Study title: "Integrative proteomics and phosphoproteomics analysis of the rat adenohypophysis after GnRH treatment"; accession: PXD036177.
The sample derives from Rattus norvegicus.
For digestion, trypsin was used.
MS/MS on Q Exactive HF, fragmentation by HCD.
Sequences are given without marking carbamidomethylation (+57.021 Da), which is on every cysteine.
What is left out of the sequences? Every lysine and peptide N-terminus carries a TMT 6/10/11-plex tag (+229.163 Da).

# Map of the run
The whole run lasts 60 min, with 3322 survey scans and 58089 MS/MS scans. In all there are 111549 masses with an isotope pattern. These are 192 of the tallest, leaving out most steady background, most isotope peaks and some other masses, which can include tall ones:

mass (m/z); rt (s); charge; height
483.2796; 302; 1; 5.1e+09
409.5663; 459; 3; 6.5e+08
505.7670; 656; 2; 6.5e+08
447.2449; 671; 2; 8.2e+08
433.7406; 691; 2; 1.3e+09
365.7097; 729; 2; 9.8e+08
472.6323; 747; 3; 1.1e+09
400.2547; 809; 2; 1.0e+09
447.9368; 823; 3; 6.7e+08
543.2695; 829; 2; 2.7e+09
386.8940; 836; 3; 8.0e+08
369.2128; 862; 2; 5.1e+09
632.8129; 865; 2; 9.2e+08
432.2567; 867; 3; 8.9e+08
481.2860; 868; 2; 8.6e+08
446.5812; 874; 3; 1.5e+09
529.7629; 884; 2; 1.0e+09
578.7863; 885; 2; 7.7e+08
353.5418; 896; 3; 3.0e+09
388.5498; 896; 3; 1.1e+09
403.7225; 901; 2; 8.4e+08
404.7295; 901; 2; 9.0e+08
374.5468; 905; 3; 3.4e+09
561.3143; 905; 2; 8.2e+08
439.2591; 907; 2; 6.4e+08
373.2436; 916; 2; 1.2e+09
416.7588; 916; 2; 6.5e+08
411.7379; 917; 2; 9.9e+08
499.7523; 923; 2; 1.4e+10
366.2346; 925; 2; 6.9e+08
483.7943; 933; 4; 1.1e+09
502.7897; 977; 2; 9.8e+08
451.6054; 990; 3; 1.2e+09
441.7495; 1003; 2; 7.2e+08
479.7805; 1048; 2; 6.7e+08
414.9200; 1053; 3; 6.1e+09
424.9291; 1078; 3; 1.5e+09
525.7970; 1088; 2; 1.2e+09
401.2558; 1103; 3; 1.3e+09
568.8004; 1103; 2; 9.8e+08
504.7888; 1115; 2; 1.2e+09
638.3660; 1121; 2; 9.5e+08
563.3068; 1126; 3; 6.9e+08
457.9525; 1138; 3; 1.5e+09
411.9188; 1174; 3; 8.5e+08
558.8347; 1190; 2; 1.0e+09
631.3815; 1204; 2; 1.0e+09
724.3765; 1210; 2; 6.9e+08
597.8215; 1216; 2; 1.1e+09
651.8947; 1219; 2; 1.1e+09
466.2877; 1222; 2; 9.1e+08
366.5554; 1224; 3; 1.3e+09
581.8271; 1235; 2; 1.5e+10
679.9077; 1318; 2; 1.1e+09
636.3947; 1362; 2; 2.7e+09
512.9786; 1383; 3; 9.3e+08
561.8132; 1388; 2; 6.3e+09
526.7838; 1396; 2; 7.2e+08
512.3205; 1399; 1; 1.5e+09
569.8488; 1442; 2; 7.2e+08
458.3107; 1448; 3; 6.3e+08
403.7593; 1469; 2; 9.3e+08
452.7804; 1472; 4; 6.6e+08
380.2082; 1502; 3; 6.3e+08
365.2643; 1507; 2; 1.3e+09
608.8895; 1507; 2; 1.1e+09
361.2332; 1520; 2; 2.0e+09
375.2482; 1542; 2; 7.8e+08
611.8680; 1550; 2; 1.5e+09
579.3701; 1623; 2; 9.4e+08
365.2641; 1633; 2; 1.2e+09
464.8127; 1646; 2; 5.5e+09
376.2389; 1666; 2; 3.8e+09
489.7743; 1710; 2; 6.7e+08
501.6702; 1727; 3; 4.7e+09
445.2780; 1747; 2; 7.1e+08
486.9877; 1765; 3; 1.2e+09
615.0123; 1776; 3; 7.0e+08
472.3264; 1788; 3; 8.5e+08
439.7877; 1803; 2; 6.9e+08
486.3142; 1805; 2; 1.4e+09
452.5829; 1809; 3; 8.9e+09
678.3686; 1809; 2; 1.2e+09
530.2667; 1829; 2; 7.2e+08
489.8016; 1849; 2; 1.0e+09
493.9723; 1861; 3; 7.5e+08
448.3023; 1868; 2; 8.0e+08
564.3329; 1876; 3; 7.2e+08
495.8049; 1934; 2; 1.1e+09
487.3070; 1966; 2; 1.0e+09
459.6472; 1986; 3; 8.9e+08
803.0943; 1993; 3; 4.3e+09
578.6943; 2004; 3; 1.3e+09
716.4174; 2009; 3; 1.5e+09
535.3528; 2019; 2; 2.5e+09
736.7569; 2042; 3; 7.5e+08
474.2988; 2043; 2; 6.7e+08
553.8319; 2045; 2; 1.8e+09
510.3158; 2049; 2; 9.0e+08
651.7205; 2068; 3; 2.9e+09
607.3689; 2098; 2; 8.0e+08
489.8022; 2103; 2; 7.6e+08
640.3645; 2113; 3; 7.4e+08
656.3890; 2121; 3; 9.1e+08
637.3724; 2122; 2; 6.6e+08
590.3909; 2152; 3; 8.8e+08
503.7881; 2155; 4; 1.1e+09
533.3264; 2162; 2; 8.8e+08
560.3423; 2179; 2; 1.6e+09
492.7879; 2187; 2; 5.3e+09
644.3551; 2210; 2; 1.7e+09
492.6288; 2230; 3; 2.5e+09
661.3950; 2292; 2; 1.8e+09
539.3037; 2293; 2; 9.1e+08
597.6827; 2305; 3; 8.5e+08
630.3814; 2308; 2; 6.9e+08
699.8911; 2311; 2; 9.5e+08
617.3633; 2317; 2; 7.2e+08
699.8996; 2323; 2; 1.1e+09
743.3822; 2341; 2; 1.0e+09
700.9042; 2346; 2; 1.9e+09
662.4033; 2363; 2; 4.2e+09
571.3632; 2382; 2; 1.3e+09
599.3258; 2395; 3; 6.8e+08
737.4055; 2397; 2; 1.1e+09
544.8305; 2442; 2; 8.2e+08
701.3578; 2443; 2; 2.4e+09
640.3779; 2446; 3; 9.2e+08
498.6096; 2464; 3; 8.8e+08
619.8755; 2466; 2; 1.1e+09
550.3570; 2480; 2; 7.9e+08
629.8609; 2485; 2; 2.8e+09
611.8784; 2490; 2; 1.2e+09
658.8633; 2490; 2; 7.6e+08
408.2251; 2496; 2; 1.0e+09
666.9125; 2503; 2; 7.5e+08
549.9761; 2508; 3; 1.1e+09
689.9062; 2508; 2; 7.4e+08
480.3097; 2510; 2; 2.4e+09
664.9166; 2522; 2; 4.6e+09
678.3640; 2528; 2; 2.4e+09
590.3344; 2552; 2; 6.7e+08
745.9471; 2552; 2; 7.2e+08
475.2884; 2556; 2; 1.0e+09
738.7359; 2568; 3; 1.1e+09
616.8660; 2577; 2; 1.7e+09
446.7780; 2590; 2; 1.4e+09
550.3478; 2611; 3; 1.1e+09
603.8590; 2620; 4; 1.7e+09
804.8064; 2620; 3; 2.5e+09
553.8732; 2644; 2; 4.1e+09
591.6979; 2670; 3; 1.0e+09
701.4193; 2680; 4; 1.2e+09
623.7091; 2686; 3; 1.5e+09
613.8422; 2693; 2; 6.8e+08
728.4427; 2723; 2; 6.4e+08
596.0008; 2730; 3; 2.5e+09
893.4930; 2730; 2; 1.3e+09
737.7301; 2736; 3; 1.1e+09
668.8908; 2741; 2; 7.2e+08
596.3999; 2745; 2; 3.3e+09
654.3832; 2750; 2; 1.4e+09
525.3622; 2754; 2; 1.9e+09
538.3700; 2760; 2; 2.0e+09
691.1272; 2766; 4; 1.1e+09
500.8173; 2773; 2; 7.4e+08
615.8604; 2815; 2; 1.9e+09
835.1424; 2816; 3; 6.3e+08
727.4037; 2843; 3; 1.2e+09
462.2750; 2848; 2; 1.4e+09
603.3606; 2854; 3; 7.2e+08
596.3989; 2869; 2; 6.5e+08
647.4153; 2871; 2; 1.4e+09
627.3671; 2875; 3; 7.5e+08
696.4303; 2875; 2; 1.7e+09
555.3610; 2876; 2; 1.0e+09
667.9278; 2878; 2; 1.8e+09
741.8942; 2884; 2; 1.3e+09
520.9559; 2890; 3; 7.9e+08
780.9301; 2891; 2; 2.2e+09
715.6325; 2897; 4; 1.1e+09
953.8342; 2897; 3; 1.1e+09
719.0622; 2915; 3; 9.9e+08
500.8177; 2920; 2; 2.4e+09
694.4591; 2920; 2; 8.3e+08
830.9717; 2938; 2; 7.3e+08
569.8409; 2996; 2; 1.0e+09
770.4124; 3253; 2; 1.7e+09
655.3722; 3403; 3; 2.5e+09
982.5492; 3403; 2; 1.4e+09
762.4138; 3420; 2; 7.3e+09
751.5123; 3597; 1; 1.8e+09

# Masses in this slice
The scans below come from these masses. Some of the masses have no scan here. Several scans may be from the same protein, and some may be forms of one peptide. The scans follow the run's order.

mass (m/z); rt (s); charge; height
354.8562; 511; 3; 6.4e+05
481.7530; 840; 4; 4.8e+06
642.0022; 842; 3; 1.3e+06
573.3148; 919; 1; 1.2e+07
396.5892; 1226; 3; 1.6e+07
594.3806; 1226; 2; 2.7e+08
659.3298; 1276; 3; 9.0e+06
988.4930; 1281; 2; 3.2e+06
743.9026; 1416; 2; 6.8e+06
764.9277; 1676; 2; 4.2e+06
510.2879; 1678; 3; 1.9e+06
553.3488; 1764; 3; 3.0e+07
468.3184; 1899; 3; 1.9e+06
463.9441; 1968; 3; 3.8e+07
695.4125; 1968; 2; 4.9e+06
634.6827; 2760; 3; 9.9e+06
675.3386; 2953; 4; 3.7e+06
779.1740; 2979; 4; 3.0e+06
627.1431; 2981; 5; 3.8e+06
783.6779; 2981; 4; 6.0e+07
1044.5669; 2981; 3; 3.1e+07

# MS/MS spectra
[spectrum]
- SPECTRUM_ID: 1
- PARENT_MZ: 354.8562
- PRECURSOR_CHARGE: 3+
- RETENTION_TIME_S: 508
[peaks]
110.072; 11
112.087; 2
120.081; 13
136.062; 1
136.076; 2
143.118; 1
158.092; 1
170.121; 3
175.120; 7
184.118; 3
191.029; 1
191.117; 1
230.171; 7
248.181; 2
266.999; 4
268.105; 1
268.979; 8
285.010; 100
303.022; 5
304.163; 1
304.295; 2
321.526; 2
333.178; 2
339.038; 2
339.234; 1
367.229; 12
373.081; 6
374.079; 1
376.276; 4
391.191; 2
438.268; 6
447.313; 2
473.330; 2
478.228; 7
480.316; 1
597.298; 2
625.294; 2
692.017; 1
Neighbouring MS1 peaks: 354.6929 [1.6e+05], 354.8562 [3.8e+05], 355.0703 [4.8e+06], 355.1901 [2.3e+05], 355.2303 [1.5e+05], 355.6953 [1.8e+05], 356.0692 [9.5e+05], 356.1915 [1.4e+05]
Best hit: HAFSSER
Match confidence: very high
Protein: Paternally-expressed gene 3 protein (Peg3, A0A8I5Y6D0)
Peak annotations: 175.120 y1; 304.163 y2; 391.191 y3; 478.228 y4; 625.294 y5; 367.229 b1; 184.118 b1++; 438.268 b2; 158.092 y1-NH3; 339.234 a1; 110.072 imm(H); 112.087 imm(R-NH3); 120.081 imm(F); 230.171 tag ion

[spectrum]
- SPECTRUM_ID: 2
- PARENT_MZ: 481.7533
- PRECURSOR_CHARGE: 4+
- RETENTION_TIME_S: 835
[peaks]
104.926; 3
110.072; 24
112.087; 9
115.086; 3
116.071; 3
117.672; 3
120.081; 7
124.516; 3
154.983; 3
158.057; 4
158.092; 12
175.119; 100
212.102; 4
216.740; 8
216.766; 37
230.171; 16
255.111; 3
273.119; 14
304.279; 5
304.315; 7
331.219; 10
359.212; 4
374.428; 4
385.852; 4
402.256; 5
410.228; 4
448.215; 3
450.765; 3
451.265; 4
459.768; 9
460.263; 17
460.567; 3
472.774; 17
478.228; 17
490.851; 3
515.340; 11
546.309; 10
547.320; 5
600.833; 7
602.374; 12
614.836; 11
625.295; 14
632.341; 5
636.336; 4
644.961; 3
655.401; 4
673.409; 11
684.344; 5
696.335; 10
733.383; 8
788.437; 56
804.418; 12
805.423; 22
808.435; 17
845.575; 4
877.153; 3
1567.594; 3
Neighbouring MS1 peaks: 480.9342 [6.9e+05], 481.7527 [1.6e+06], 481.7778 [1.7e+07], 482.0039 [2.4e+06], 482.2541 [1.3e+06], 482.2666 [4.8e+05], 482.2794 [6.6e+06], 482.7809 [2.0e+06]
Relative to scan 1, this peptide measures about 861.44 Da heavier. Shared peaks include scan 1's y1, y4 and y5. Moved by the same mass, divided by the ion's charge: scan 1's b1++ to 614.836 (b9++ here).
Best hit: ETPPPRPSHAFSSER
Match confidence: high
Protein: Paternally-expressed gene 3 protein (Peg3, A0A8I5Y6D0)
Peak annotations: 175.119 y1; 478.228 y4; 625.295 y5; 696.335 y6; 684.344 y12++; 359.212 b1; 460.263 b2; 546.309 b8++; 614.836 b9++; 410.228 b9+++; 158.092 y1-NH3; 331.219 a1; 110.072 imm(H); 112.087 imm(R-NH3); 120.081 imm(F); 230.171 tag ion

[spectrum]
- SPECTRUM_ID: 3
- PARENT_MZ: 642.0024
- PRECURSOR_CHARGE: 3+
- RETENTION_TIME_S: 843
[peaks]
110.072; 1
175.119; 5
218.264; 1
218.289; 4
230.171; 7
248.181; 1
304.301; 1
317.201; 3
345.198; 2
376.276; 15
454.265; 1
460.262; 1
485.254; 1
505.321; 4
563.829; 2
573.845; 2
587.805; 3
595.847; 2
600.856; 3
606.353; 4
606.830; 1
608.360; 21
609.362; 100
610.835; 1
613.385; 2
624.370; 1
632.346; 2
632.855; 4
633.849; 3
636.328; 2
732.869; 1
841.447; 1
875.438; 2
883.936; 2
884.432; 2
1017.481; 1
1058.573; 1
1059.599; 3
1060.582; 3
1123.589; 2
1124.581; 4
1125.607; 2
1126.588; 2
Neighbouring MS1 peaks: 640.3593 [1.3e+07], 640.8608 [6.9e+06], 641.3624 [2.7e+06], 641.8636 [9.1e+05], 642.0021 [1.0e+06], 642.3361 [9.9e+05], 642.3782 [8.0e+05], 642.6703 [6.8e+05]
Best hit: ETPPPRPSHAFSSER
Match confidence: very low
Protein: Paternally-expressed gene 3 protein (Peg3, A0A8I5Y6D0), if the peptide is right
Peak annotations: 175.119 y1; 1017.481 y9; 732.869 y13++; 460.262 b2; 454.265 b6++; 875.438 b14++; 636.328 precursor-NH3+++; 110.072 imm(H); 230.171 tag ion

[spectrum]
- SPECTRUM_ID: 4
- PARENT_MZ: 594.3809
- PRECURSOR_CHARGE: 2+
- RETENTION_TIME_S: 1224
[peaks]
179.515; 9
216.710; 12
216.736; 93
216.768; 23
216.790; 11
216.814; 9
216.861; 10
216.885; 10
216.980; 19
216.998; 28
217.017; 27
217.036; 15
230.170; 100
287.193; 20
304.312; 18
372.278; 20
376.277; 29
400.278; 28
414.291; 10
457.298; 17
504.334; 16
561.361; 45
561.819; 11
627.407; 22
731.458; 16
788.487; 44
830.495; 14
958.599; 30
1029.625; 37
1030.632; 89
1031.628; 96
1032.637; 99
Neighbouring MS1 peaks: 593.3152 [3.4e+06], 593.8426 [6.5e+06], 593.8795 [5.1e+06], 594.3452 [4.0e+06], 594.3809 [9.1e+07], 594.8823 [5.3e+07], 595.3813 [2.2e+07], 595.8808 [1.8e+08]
Best hit: GILNGQK
Match confidence: high
Protein: Tyrosine-protein kinase BAZ1B (Baz1b, A6J0E2)
Peak annotations: 376.277 y1; 504.334 y2; 561.361 y3; 788.487 y5; 287.193 b1; 400.278 b2; 627.407 b4; 230.170 tag ion

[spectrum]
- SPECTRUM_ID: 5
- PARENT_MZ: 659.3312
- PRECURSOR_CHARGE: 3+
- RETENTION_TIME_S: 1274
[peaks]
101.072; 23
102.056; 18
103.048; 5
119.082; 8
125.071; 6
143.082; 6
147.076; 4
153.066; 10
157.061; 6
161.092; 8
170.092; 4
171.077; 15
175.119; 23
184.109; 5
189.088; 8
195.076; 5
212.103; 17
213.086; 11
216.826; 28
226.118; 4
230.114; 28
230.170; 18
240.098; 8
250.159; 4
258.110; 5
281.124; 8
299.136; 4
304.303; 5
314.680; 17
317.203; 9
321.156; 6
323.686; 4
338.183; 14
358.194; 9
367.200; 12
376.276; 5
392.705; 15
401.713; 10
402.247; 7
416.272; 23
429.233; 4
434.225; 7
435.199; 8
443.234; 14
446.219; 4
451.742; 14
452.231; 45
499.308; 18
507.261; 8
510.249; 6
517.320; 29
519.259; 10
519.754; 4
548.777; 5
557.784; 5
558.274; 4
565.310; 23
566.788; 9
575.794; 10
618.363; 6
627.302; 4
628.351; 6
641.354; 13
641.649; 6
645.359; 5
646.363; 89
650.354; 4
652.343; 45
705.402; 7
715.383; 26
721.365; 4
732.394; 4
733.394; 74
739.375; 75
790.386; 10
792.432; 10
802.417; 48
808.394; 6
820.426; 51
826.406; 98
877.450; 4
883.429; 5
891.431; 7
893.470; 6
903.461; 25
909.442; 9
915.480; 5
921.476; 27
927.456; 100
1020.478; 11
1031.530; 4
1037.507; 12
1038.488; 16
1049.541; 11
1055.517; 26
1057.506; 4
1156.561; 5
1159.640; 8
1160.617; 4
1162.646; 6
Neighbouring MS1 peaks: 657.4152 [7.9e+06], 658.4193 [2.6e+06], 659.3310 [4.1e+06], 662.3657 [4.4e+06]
Best hit: SVTESSTQTSSSINYR
Match confidence: very high
Protein: Paternally-expressed gene 3 protein (Peg3, A0A8I5Y6D0)
Peak annotations: 175.119 y1; 338.183 y2; 452.231 y3; 565.310 y4; 652.343 y5; 739.375 y6; 826.406 y7; 927.456 y8; 1055.517 y9; 1156.561 y10; 317.203 b1; 416.272 b2; 517.320 b3; 646.363 b4; 733.394 b5; 820.426 b6; 921.476 b7; 1049.541 b8; 321.156 y2-NH3; 435.199 y3-NH3; 721.365 y6-H2O; 808.394 y7-H2O; 909.442 y8-H2O; 1037.507 y9-H2O; 1038.488 y9-NH3; 519.259 y9-H2O++; 499.308 b3-H2O; 628.351 b4-H2O; 715.383 b5-H2O; 802.417 b6-H2O; 903.461 b7-H2O; 1031.530 b8-H2O; 705.402 a5; 792.432 a6; 161.092 int ST-CO; 171.077 int ST-H2O; 189.088 int ST; 212.103 int TQ-H2O; 230.114 int TQ; 101.072 imm(Q); 102.056 imm(E); 230.170 tag ion

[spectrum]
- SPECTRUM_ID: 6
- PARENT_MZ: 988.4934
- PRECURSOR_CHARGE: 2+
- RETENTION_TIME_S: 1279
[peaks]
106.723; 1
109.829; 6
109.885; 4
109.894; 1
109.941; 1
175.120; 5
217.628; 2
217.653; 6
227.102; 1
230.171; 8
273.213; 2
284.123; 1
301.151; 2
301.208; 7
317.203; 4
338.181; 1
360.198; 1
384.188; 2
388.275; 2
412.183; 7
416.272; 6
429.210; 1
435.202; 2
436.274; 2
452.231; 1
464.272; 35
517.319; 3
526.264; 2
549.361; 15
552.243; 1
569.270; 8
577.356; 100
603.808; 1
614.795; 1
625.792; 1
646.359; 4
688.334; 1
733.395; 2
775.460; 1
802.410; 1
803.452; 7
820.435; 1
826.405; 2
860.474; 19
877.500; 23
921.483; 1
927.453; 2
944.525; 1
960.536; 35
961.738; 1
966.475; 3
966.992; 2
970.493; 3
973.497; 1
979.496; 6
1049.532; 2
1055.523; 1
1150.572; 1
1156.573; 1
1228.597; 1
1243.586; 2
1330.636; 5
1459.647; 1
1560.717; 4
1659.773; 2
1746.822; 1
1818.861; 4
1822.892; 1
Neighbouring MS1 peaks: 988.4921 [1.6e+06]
Same neutral mass as scan 5, in a different charge state and at about the same time. Shared peaks include scan 5's b8, y1, y2, y3, y7, y8, y9 and y10.
Best hit: SVTESSTQTSSSINYR
Match confidence: very high
Protein: Paternally-expressed gene 3 protein (Peg3, A0A8I5Y6D0)
Peak annotations: 175.120 y1; 338.181 y2; 452.231 y3; 826.405 y7; 927.453 y8; 1055.523 y9; 1156.573 y10; 1243.586 y11; 1330.636 y12; 1459.647 y13; 1560.717 y14; 1659.773 y15; 317.203 b1; 416.272 b2; 517.319 b3; 646.359 b4; 733.395 b5; 820.435 b6; 921.483 b7; 1049.532 b8; 1150.572 b9; 435.202 y3-NH3; 802.410 b6-H2O; 388.275 a2; 979.496 precursor-H2O++; 230.171 tag ion

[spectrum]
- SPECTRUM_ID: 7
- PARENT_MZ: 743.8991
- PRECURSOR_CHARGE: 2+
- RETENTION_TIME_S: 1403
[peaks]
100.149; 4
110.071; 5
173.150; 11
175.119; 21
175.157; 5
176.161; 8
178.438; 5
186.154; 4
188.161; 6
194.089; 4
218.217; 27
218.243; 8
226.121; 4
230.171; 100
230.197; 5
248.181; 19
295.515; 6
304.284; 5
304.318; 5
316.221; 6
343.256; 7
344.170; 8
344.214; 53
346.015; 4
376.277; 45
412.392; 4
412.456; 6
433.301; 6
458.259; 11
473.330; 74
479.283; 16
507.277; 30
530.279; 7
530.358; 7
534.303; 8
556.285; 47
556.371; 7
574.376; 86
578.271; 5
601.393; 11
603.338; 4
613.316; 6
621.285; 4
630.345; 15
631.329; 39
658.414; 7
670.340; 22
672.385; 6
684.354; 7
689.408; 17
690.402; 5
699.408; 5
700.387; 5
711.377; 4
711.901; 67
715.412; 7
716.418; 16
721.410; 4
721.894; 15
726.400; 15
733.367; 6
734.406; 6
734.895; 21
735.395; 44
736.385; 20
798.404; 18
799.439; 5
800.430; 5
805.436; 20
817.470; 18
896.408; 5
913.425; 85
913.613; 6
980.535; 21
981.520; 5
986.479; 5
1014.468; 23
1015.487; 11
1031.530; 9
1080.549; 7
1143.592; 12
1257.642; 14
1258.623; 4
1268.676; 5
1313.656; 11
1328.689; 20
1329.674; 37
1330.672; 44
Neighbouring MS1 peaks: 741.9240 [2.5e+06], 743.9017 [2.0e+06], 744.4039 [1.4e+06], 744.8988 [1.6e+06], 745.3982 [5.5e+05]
Best hit: NYYQDTPK
Match confidence: very high
Protein: Nucleolar protein 16 (Nop16, Q1RP77)
Peak annotations: 376.277 y1; 473.330 y2; 574.376 y3; 689.408 y4; 817.470 y5; 980.535 y6; 1143.592 y7; 344.214 b1; 507.277 b2; 670.340 b3; 798.404 b4; 913.425 b5; 1014.468 b6; 556.371 y3-H2O; 672.385 y4-NH3; 799.439 y5-H2O; 800.430 y5-NH3; 896.408 b5-NH3; 316.221 a1; 479.283 a2; 986.479 a6; 734.895 precursor-H2O++; 735.395 precursor-NH3++; 230.171 tag ion

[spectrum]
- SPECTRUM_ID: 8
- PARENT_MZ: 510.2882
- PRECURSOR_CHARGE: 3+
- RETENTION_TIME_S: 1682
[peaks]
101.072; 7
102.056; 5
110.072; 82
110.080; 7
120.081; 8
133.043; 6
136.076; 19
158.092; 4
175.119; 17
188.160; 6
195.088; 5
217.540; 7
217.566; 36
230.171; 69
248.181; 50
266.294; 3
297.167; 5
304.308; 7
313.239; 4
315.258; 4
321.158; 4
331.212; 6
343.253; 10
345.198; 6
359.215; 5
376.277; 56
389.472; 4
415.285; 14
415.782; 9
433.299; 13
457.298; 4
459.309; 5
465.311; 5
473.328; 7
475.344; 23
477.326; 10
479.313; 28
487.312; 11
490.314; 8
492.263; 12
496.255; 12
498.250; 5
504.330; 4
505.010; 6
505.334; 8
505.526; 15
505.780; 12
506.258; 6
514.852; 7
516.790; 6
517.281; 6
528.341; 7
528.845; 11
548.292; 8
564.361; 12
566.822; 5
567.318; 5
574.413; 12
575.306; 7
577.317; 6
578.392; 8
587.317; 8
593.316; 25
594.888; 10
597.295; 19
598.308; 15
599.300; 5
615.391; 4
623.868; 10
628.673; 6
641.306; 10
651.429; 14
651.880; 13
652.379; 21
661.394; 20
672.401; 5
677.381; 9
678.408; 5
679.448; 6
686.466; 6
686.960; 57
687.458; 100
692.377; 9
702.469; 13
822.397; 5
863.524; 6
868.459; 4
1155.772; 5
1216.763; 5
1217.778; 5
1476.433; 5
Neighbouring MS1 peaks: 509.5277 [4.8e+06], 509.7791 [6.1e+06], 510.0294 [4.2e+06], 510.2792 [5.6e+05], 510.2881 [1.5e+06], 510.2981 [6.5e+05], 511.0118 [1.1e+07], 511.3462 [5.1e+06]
Best hit: YM(+15.99)TLNPSTK
Match confidence: high
Protein: Tyrosine-protein kinase BAZ1B (Baz1b, A6J0E2)
Peak annotations: 376.277 y1; 477.326 y2; 564.361 y3; 331.212 y4++; 641.306 b3; 868.459 b5; 459.309 y2-H2O; 136.076 imm(Y); 230.171 tag ion

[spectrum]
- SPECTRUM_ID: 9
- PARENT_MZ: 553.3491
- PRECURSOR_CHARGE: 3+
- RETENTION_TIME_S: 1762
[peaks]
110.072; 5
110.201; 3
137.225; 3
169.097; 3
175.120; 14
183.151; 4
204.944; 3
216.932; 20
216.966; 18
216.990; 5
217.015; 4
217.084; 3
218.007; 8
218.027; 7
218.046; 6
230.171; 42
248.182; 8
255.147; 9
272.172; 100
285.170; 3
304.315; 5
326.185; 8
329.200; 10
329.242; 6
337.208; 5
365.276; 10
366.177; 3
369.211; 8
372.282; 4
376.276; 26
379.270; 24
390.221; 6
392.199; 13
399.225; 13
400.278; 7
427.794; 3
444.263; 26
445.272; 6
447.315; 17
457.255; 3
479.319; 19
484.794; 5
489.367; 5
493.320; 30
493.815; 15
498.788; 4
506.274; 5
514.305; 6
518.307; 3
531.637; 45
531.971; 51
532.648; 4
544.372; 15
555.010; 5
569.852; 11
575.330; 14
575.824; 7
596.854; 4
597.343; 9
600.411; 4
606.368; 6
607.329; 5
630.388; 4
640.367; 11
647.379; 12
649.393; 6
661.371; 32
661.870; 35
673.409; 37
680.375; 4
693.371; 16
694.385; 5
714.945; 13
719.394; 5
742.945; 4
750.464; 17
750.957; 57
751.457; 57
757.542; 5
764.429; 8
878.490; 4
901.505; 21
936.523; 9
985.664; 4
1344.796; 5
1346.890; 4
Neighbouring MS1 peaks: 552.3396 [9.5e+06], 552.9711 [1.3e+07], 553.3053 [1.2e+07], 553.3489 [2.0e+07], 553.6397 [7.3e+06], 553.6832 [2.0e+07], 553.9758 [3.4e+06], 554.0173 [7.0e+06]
Best hit: GLKPMPEAK
Match confidence: very high
Protein: Paternally-expressed gene 3 protein (Peg3, A0A8I5Y6D0)
Peak annotations: 376.276 y1; 447.315 y2; 673.409 y4; 337.208 y4++; 901.505 y6; 400.278 b2; 757.542 b3; 379.270 b3++; 427.794 b4++; 493.320 b5++; 606.368 b7++; 372.282 a2; 230.171 tag ion

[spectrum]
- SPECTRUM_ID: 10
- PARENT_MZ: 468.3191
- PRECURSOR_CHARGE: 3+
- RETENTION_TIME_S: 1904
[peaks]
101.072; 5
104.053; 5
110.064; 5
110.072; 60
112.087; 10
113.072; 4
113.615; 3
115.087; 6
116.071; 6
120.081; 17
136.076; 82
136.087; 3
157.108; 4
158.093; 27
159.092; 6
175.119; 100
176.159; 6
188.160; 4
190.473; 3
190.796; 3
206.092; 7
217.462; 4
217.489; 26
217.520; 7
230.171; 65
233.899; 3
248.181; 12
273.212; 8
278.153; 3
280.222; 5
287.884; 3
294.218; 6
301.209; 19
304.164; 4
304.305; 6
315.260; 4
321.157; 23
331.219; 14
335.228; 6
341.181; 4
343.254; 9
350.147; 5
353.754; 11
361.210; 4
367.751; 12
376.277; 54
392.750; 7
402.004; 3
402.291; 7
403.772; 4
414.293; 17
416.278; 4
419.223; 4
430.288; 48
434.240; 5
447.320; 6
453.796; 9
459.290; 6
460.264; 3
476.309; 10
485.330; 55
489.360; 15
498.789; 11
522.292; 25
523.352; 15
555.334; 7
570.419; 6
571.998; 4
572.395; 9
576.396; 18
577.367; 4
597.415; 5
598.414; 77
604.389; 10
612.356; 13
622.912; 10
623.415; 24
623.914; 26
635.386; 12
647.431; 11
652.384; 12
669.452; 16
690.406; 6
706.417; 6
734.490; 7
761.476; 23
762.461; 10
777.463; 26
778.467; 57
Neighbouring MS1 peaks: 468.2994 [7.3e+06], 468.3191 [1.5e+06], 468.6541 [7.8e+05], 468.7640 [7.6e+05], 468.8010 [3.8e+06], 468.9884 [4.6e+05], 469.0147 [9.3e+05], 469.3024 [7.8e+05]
Best hit: unidentified

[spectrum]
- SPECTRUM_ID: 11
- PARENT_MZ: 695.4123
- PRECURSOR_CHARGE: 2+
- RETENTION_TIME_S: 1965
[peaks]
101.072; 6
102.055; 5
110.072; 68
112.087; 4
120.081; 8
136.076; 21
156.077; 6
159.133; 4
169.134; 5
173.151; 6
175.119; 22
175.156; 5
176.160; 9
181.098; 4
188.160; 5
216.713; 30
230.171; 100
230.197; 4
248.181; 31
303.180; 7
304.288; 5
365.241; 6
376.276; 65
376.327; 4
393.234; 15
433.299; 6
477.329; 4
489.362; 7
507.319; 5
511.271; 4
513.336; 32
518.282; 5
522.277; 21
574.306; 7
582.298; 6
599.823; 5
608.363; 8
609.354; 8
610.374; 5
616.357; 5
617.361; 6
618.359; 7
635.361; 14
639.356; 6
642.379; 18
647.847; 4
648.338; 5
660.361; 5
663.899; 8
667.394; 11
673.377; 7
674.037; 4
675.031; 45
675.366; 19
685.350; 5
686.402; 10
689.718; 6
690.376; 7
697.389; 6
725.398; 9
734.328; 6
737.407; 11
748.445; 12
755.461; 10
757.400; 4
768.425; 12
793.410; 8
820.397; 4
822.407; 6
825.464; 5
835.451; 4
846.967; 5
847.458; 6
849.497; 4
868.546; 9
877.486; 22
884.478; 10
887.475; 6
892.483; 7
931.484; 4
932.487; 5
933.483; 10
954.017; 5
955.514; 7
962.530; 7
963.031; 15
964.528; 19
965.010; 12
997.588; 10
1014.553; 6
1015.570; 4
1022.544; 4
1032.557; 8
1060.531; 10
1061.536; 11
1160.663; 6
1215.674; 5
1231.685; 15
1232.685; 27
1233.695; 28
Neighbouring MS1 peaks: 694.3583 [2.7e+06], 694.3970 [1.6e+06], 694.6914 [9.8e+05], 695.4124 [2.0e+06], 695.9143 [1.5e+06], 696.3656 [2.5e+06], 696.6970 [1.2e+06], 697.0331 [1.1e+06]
Best hit: YELLEHK
Match confidence: very high
Protein: Tyrosine-protein kinase BAZ1B (Baz1b, A6J0E2)
Peak annotations: 376.276 y1; 513.336 y2; 642.379 y3; 755.461 y4; 868.546 y5; 997.588 y6; 393.234 b1; 522.277 b2; 635.361 b3; 748.445 b4; 877.486 b5; 1014.553 b6; 365.241 a1; 849.497 a5; 686.402 precursor-H2O++; 102.055 imm(E); 110.072 imm(H); 136.076 imm(Y); 230.171 tag ion

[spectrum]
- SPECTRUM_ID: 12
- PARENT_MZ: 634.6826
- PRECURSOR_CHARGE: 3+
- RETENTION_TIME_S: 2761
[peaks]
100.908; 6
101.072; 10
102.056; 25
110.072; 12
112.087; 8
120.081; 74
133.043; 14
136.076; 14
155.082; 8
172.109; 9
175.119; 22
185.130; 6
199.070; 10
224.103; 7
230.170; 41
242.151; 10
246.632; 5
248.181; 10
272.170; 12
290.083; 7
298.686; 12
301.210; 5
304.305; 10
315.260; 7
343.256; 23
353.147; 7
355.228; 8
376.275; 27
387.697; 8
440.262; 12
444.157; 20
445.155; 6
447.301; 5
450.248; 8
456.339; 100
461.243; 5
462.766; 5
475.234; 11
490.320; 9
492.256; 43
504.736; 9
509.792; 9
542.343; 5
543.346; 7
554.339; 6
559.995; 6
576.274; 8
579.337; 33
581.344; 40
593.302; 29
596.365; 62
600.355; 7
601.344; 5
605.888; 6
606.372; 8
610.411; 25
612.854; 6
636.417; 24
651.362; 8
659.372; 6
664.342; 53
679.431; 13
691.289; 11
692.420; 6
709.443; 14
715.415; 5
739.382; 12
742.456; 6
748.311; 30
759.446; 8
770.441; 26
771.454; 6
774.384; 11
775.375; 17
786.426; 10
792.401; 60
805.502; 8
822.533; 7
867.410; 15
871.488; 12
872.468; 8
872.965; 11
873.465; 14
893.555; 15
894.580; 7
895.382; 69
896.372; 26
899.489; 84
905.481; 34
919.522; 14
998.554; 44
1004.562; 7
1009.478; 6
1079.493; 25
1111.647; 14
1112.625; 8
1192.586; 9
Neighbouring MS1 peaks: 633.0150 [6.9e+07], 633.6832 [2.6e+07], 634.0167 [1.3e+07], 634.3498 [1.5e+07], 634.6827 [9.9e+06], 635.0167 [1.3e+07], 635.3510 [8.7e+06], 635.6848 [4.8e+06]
Best hit: ACDDGFIALLPARPR via the M+1 peak
Match confidence: very high
Protein: Paternally-expressed gene 3 protein (Peg3, A0A8I5Y6D0)
Peak annotations: 175.119 y1; 272.170 y2; 596.365 y5; 298.686 y5++; 709.443 y6; 355.228 y6++; 822.533 y7; 893.555 y8; 301.210 b1; 461.243 b2; 576.274 b3; 691.289 b4; 748.311 b5; 895.382 b6; 1079.493 b8; 1192.586 b9; 579.337 y5-NH3; 692.420 y6-NH3; 805.502 y7-NH3; 792.401 y14-NH3++; 112.087 imm(R-NH3); 120.081 imm(F); 133.043 imm(C(cam)); 230.170 tag ion

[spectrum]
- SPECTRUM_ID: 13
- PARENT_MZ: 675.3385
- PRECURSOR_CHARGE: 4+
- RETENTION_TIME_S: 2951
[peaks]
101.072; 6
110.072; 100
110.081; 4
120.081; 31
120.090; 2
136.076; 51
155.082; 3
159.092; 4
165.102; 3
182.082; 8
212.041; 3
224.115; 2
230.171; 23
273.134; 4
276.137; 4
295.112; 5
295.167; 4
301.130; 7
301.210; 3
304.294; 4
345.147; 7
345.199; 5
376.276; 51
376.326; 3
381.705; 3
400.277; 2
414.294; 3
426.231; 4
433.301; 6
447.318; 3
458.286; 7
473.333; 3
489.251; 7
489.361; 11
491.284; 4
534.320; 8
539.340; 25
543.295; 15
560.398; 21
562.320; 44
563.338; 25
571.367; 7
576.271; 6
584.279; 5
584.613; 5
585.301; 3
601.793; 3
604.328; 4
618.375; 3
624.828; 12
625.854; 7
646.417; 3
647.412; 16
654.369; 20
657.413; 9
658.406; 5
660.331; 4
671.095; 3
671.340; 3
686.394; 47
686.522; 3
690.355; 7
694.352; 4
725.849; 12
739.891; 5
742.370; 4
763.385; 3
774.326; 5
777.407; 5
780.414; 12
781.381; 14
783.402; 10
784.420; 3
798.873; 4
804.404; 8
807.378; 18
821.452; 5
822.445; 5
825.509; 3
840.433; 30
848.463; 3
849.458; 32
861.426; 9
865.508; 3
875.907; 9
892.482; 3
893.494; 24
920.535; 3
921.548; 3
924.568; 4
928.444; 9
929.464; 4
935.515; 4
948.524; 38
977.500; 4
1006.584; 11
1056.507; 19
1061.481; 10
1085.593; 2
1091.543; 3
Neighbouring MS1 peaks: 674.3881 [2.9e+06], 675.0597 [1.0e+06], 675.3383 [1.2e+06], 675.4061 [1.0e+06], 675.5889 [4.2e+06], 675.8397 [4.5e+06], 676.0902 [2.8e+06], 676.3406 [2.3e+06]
Best hit: DLIDYVHYMVENHGEDYK
Match confidence: very high
Protein: Nucleolar protein 16 (Nop16, Q1RP77)
Peak annotations: 376.276 y1; 539.340 y2; 654.369 y3; 783.402 y4; 840.433 y5; 977.500 y6; 489.251 y6++; 1091.543 y7; 660.331 y9++; 725.849 y10++; 807.378 y11++; 875.907 y12++; 584.279 y12+++; 345.199 b1; 458.286 b2; 571.367 b3; 686.394 b4; 849.458 b5; 948.524 b6; 1085.593 b7; 543.295 b7++; 624.828 b8++; 690.355 b9++; 739.891 b10++; 804.404 b11++; 861.426 b12++; 601.793 y8-H2O++; 798.873 y11-NH3++; 920.535 a6; 273.134 int HY-CO; 295.112 int YM; 301.130 int HY; 110.072 imm(H); 136.076 imm(Y); 230.171 tag ion; 584.613 y12+++ isotope

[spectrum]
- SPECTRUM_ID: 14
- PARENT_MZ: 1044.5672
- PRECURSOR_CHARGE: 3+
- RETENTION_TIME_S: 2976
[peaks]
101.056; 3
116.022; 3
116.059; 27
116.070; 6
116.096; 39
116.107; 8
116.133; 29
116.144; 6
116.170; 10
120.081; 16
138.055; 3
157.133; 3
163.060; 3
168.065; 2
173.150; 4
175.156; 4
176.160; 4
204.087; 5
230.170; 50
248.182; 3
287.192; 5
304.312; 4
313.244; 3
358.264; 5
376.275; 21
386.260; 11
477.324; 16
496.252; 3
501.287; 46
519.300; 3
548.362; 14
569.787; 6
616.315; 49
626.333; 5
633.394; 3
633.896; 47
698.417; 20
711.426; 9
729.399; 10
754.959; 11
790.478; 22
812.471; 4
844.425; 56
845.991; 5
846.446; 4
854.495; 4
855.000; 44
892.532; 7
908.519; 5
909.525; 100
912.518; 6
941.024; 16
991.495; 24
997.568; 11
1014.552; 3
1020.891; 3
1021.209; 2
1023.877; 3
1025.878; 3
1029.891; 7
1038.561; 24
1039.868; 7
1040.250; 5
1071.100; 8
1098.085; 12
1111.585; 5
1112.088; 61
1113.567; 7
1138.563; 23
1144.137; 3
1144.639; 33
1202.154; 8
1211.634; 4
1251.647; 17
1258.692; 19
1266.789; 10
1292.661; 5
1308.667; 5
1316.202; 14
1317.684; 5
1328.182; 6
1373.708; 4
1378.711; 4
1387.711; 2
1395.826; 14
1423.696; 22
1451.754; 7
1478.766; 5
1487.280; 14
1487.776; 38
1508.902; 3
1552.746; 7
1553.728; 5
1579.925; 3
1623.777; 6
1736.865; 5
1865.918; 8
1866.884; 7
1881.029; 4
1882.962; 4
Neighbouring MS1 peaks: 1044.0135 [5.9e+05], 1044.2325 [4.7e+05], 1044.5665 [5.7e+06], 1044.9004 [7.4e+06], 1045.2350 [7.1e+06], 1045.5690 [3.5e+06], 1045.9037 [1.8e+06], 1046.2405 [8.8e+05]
Best hit: GVDDLDFFIGDEAIEKPTYATK
Match confidence: very high
Protein: Actin-related protein 3 (Actr3, Q4V7C7)
Peak annotations: 376.275 y1; 477.324 y2; 548.362 y3; 711.426 y4; 812.471 y5; 909.525 y6; 1266.789 y7; 633.896 y7++; 1395.826 y8; 698.417 y8++; 1508.902 y9; 754.959 y9++; 790.478 y10++; 855.000 y11++; 912.518 y12++; 1881.029 y13; 941.024 y13++; 997.568 y14++; 1071.100 y15++; 1144.639 y16++; 1202.154 y17++; 1258.692 y18++; 1316.202 y19++; 1373.708 y20++; 287.192 b1; 386.260 b2; 501.287 b3; 616.315 b4; 729.399 b5; 844.425 b6; 991.495 b7; 1138.563 b8; 1251.647 b9; 1308.667 b10; 1423.696 b11; 1552.746 b12; 1623.777 b13; 1736.865 b14; 1865.918 b15; 1112.088 b16++; 1292.661 b19++; 1328.182 b20++; 1378.711 b21++; 845.991 y11-H2O++; 358.264 a2; 1038.561 precursor-H2O+++; 120.081 imm(F); 230.170 tag ion

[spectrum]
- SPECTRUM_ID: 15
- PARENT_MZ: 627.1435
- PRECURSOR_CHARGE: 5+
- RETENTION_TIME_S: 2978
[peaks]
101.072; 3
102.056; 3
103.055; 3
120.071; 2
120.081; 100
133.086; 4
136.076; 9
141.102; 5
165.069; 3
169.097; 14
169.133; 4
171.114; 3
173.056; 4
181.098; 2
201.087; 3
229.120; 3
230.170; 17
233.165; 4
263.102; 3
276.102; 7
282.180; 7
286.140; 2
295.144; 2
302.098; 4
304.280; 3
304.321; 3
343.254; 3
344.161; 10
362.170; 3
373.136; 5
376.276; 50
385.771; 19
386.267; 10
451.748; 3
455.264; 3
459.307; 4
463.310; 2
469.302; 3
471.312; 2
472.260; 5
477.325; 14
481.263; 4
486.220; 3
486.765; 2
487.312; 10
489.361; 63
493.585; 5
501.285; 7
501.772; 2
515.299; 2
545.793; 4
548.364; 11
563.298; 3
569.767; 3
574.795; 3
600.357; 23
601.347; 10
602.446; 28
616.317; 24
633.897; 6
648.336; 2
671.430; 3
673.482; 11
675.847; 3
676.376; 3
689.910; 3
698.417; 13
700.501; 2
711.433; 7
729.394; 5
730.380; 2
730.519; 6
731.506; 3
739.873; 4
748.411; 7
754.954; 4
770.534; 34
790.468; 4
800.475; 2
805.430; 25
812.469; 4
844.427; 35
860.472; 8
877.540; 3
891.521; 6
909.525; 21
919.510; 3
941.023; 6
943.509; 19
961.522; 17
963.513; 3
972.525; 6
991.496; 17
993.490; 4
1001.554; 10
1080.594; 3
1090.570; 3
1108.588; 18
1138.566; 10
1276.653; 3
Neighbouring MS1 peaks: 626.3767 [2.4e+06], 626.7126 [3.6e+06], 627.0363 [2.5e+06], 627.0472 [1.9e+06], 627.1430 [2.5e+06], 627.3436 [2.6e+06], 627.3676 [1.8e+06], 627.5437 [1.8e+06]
Same neutral mass as scan 14, in a different charge state and at about the same time. Shared peaks include that scan's y4, y5, y6, y7++, y8++, y9++, y10++ and y13++.
Best hit: GVDDLDFFIGDEAIEKPTYATK
Match confidence: very high
Protein: Actin-related protein 3 (Actr3, Q4V7C7)
Peak annotations: 376.276 y1; 477.325 y2; 548.364 y3; 711.433 y4; 812.469 y5; 909.525 y6; 455.264 y6++; 633.897 y7++; 698.417 y8++; 754.954 y9++; 790.468 y10++; 941.023 y13++; 386.267 b2; 501.285 b3; 616.317 b4; 729.394 b5; 844.427 b6; 991.496 b7; 1138.566 b8; 459.307 y2-H2O; 891.521 y6-H2O; 689.910 y8-NH3++; 171.114 int IG; 173.056 int GD; 201.087 int EA; 229.120 int DL; 263.102 int DF; 286.140 int IGD; 295.144 int FF; 302.098 int GDE; 344.161 int PTY-H2O; 362.170 int PTY; 373.136 int GDEA; 487.312 int EK; 671.430 int AIEK; 102.056 imm(E); 120.081 imm(F); 136.076 imm(Y); 230.170 tag ion

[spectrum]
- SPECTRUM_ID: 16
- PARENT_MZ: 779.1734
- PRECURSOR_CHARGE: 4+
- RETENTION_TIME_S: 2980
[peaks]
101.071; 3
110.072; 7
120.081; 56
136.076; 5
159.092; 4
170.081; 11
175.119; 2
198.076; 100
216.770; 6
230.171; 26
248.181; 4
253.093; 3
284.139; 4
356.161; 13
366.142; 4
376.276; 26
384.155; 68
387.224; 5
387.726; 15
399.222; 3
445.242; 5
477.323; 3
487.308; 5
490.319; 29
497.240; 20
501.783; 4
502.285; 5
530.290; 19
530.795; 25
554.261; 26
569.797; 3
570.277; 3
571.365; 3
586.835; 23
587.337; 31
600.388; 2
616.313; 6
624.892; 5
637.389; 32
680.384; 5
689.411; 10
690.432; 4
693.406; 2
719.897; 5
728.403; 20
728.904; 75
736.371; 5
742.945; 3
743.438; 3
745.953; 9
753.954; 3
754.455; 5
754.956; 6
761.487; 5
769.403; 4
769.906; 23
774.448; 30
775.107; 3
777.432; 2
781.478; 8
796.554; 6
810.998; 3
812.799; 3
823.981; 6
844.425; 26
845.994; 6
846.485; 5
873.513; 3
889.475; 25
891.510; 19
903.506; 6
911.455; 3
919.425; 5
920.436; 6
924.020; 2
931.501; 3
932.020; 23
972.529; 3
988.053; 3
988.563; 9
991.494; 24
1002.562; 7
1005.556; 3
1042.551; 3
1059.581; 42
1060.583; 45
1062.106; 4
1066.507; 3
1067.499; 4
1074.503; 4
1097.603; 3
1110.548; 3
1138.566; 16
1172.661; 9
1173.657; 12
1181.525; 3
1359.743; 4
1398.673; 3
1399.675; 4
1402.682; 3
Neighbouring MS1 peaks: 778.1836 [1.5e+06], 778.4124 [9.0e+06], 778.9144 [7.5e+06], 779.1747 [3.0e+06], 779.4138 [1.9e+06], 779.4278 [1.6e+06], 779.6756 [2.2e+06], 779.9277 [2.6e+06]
Relative to scan 14, the neutral mass is about 18.02 Da lighter. Recurring here: that scan's b4, b6, b7, b8, y1 and y2. Shifted by that mass, divided by the ion's charge: that scan's y6 to 891.510, y7++ to 624.892, y8++ to 689.411, y9++ to 745.953, y10++ to 781.478.
Best hit: GVDDLDFFIGDEAIEKPT(-18.01)YATK
Match confidence: low
Alternative assignments: GVDDLDFFIGDEAIEKPTYAT(-18.01)K (very low)
Too few site-determining ions to place the modification firmly.
Protein: Actin-related protein 3 (Actr3, Q4V7C7), if the peptide is right
Peak annotations, taking the likeliest candidate: 376.276 y1; 477.323 y2; 891.510 y6; 624.892 y7++; 689.411 y8++; 745.953 y9++; 781.478 y10++; 845.994 y11++; 903.506 y12++; 932.020 y13++; 988.563 y14++; 616.313 b4; 844.425 b6; 991.494 b7; 1138.566 b8; 693.406 y4-H2O; 777.432 y5-NH3; 873.513 y6-H2O; 120.081 imm(F); 136.076 imm(Y); 230.171 tag ion

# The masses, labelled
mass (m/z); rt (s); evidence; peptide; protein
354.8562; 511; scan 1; HAFSSER; Peg3
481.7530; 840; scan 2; ETPPPRPSHAFSSER; Peg3
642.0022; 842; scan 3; ETPPPRPSHAFSSER (only a guess); Peg3, if the peptide is right
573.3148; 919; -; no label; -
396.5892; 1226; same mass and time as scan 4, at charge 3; GILNGQK; Baz1b
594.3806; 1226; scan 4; GILNGQK; Baz1b
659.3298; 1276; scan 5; SVTESSTQTSSSINYR; Peg3
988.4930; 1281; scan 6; SVTESSTQTSSSINYR; Peg3
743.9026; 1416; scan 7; NYYQDTPK; Nop16
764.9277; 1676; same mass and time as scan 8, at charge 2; YM(+15.99)TLNPSTK; Baz1b
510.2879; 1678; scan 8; YM(+15.99)TLNPSTK; Baz1b
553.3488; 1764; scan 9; GLKPMPEAK; Peg3
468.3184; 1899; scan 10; no label; -
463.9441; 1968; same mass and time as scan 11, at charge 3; YELLEHK; Baz1b
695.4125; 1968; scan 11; YELLEHK; Baz1b
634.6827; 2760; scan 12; ACDDGFIALLPARPR via the M+1 peak; Peg3
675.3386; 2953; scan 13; DLIDYVHYMVENHGEDYK; Nop16
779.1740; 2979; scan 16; GVDDLDFFIGDEAIEKPT(-18.01)YATK (uncertain); Actr3, if the peptide is right
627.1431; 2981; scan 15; GVDDLDFFIGDEAIEKPTYATK; Actr3
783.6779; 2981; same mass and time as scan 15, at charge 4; GVDDLDFFIGDEAIEKPTYATK; Actr3
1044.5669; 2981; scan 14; GVDDLDFFIGDEAIEKPTYATK; Actr3

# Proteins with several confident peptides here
- Scans 1, 2, 5, 6, 9 and 12: 5 peptides of Paternally-expressed gene 3 protein (Peg3, A0A8I5Y6D0). These scans cover residues 105-119, 245-253, 772-787 and 1268-1282 of its 1660 residues. Scan 3 may belong here too.
- Scans 4, 8 and 11: 3 peptides of Tyrosine-protein kinase BAZ1B (Baz1b, A6J0E2). These scans cover residues 297-305, 408-414 and 524-530 of its 1476 residues.
- Scans 7 and 13: 2 peptides of Nucleolar protein 16 (Nop16, Q1RP77). These scans cover residues 114-131 and 139-146 of its 178 residues.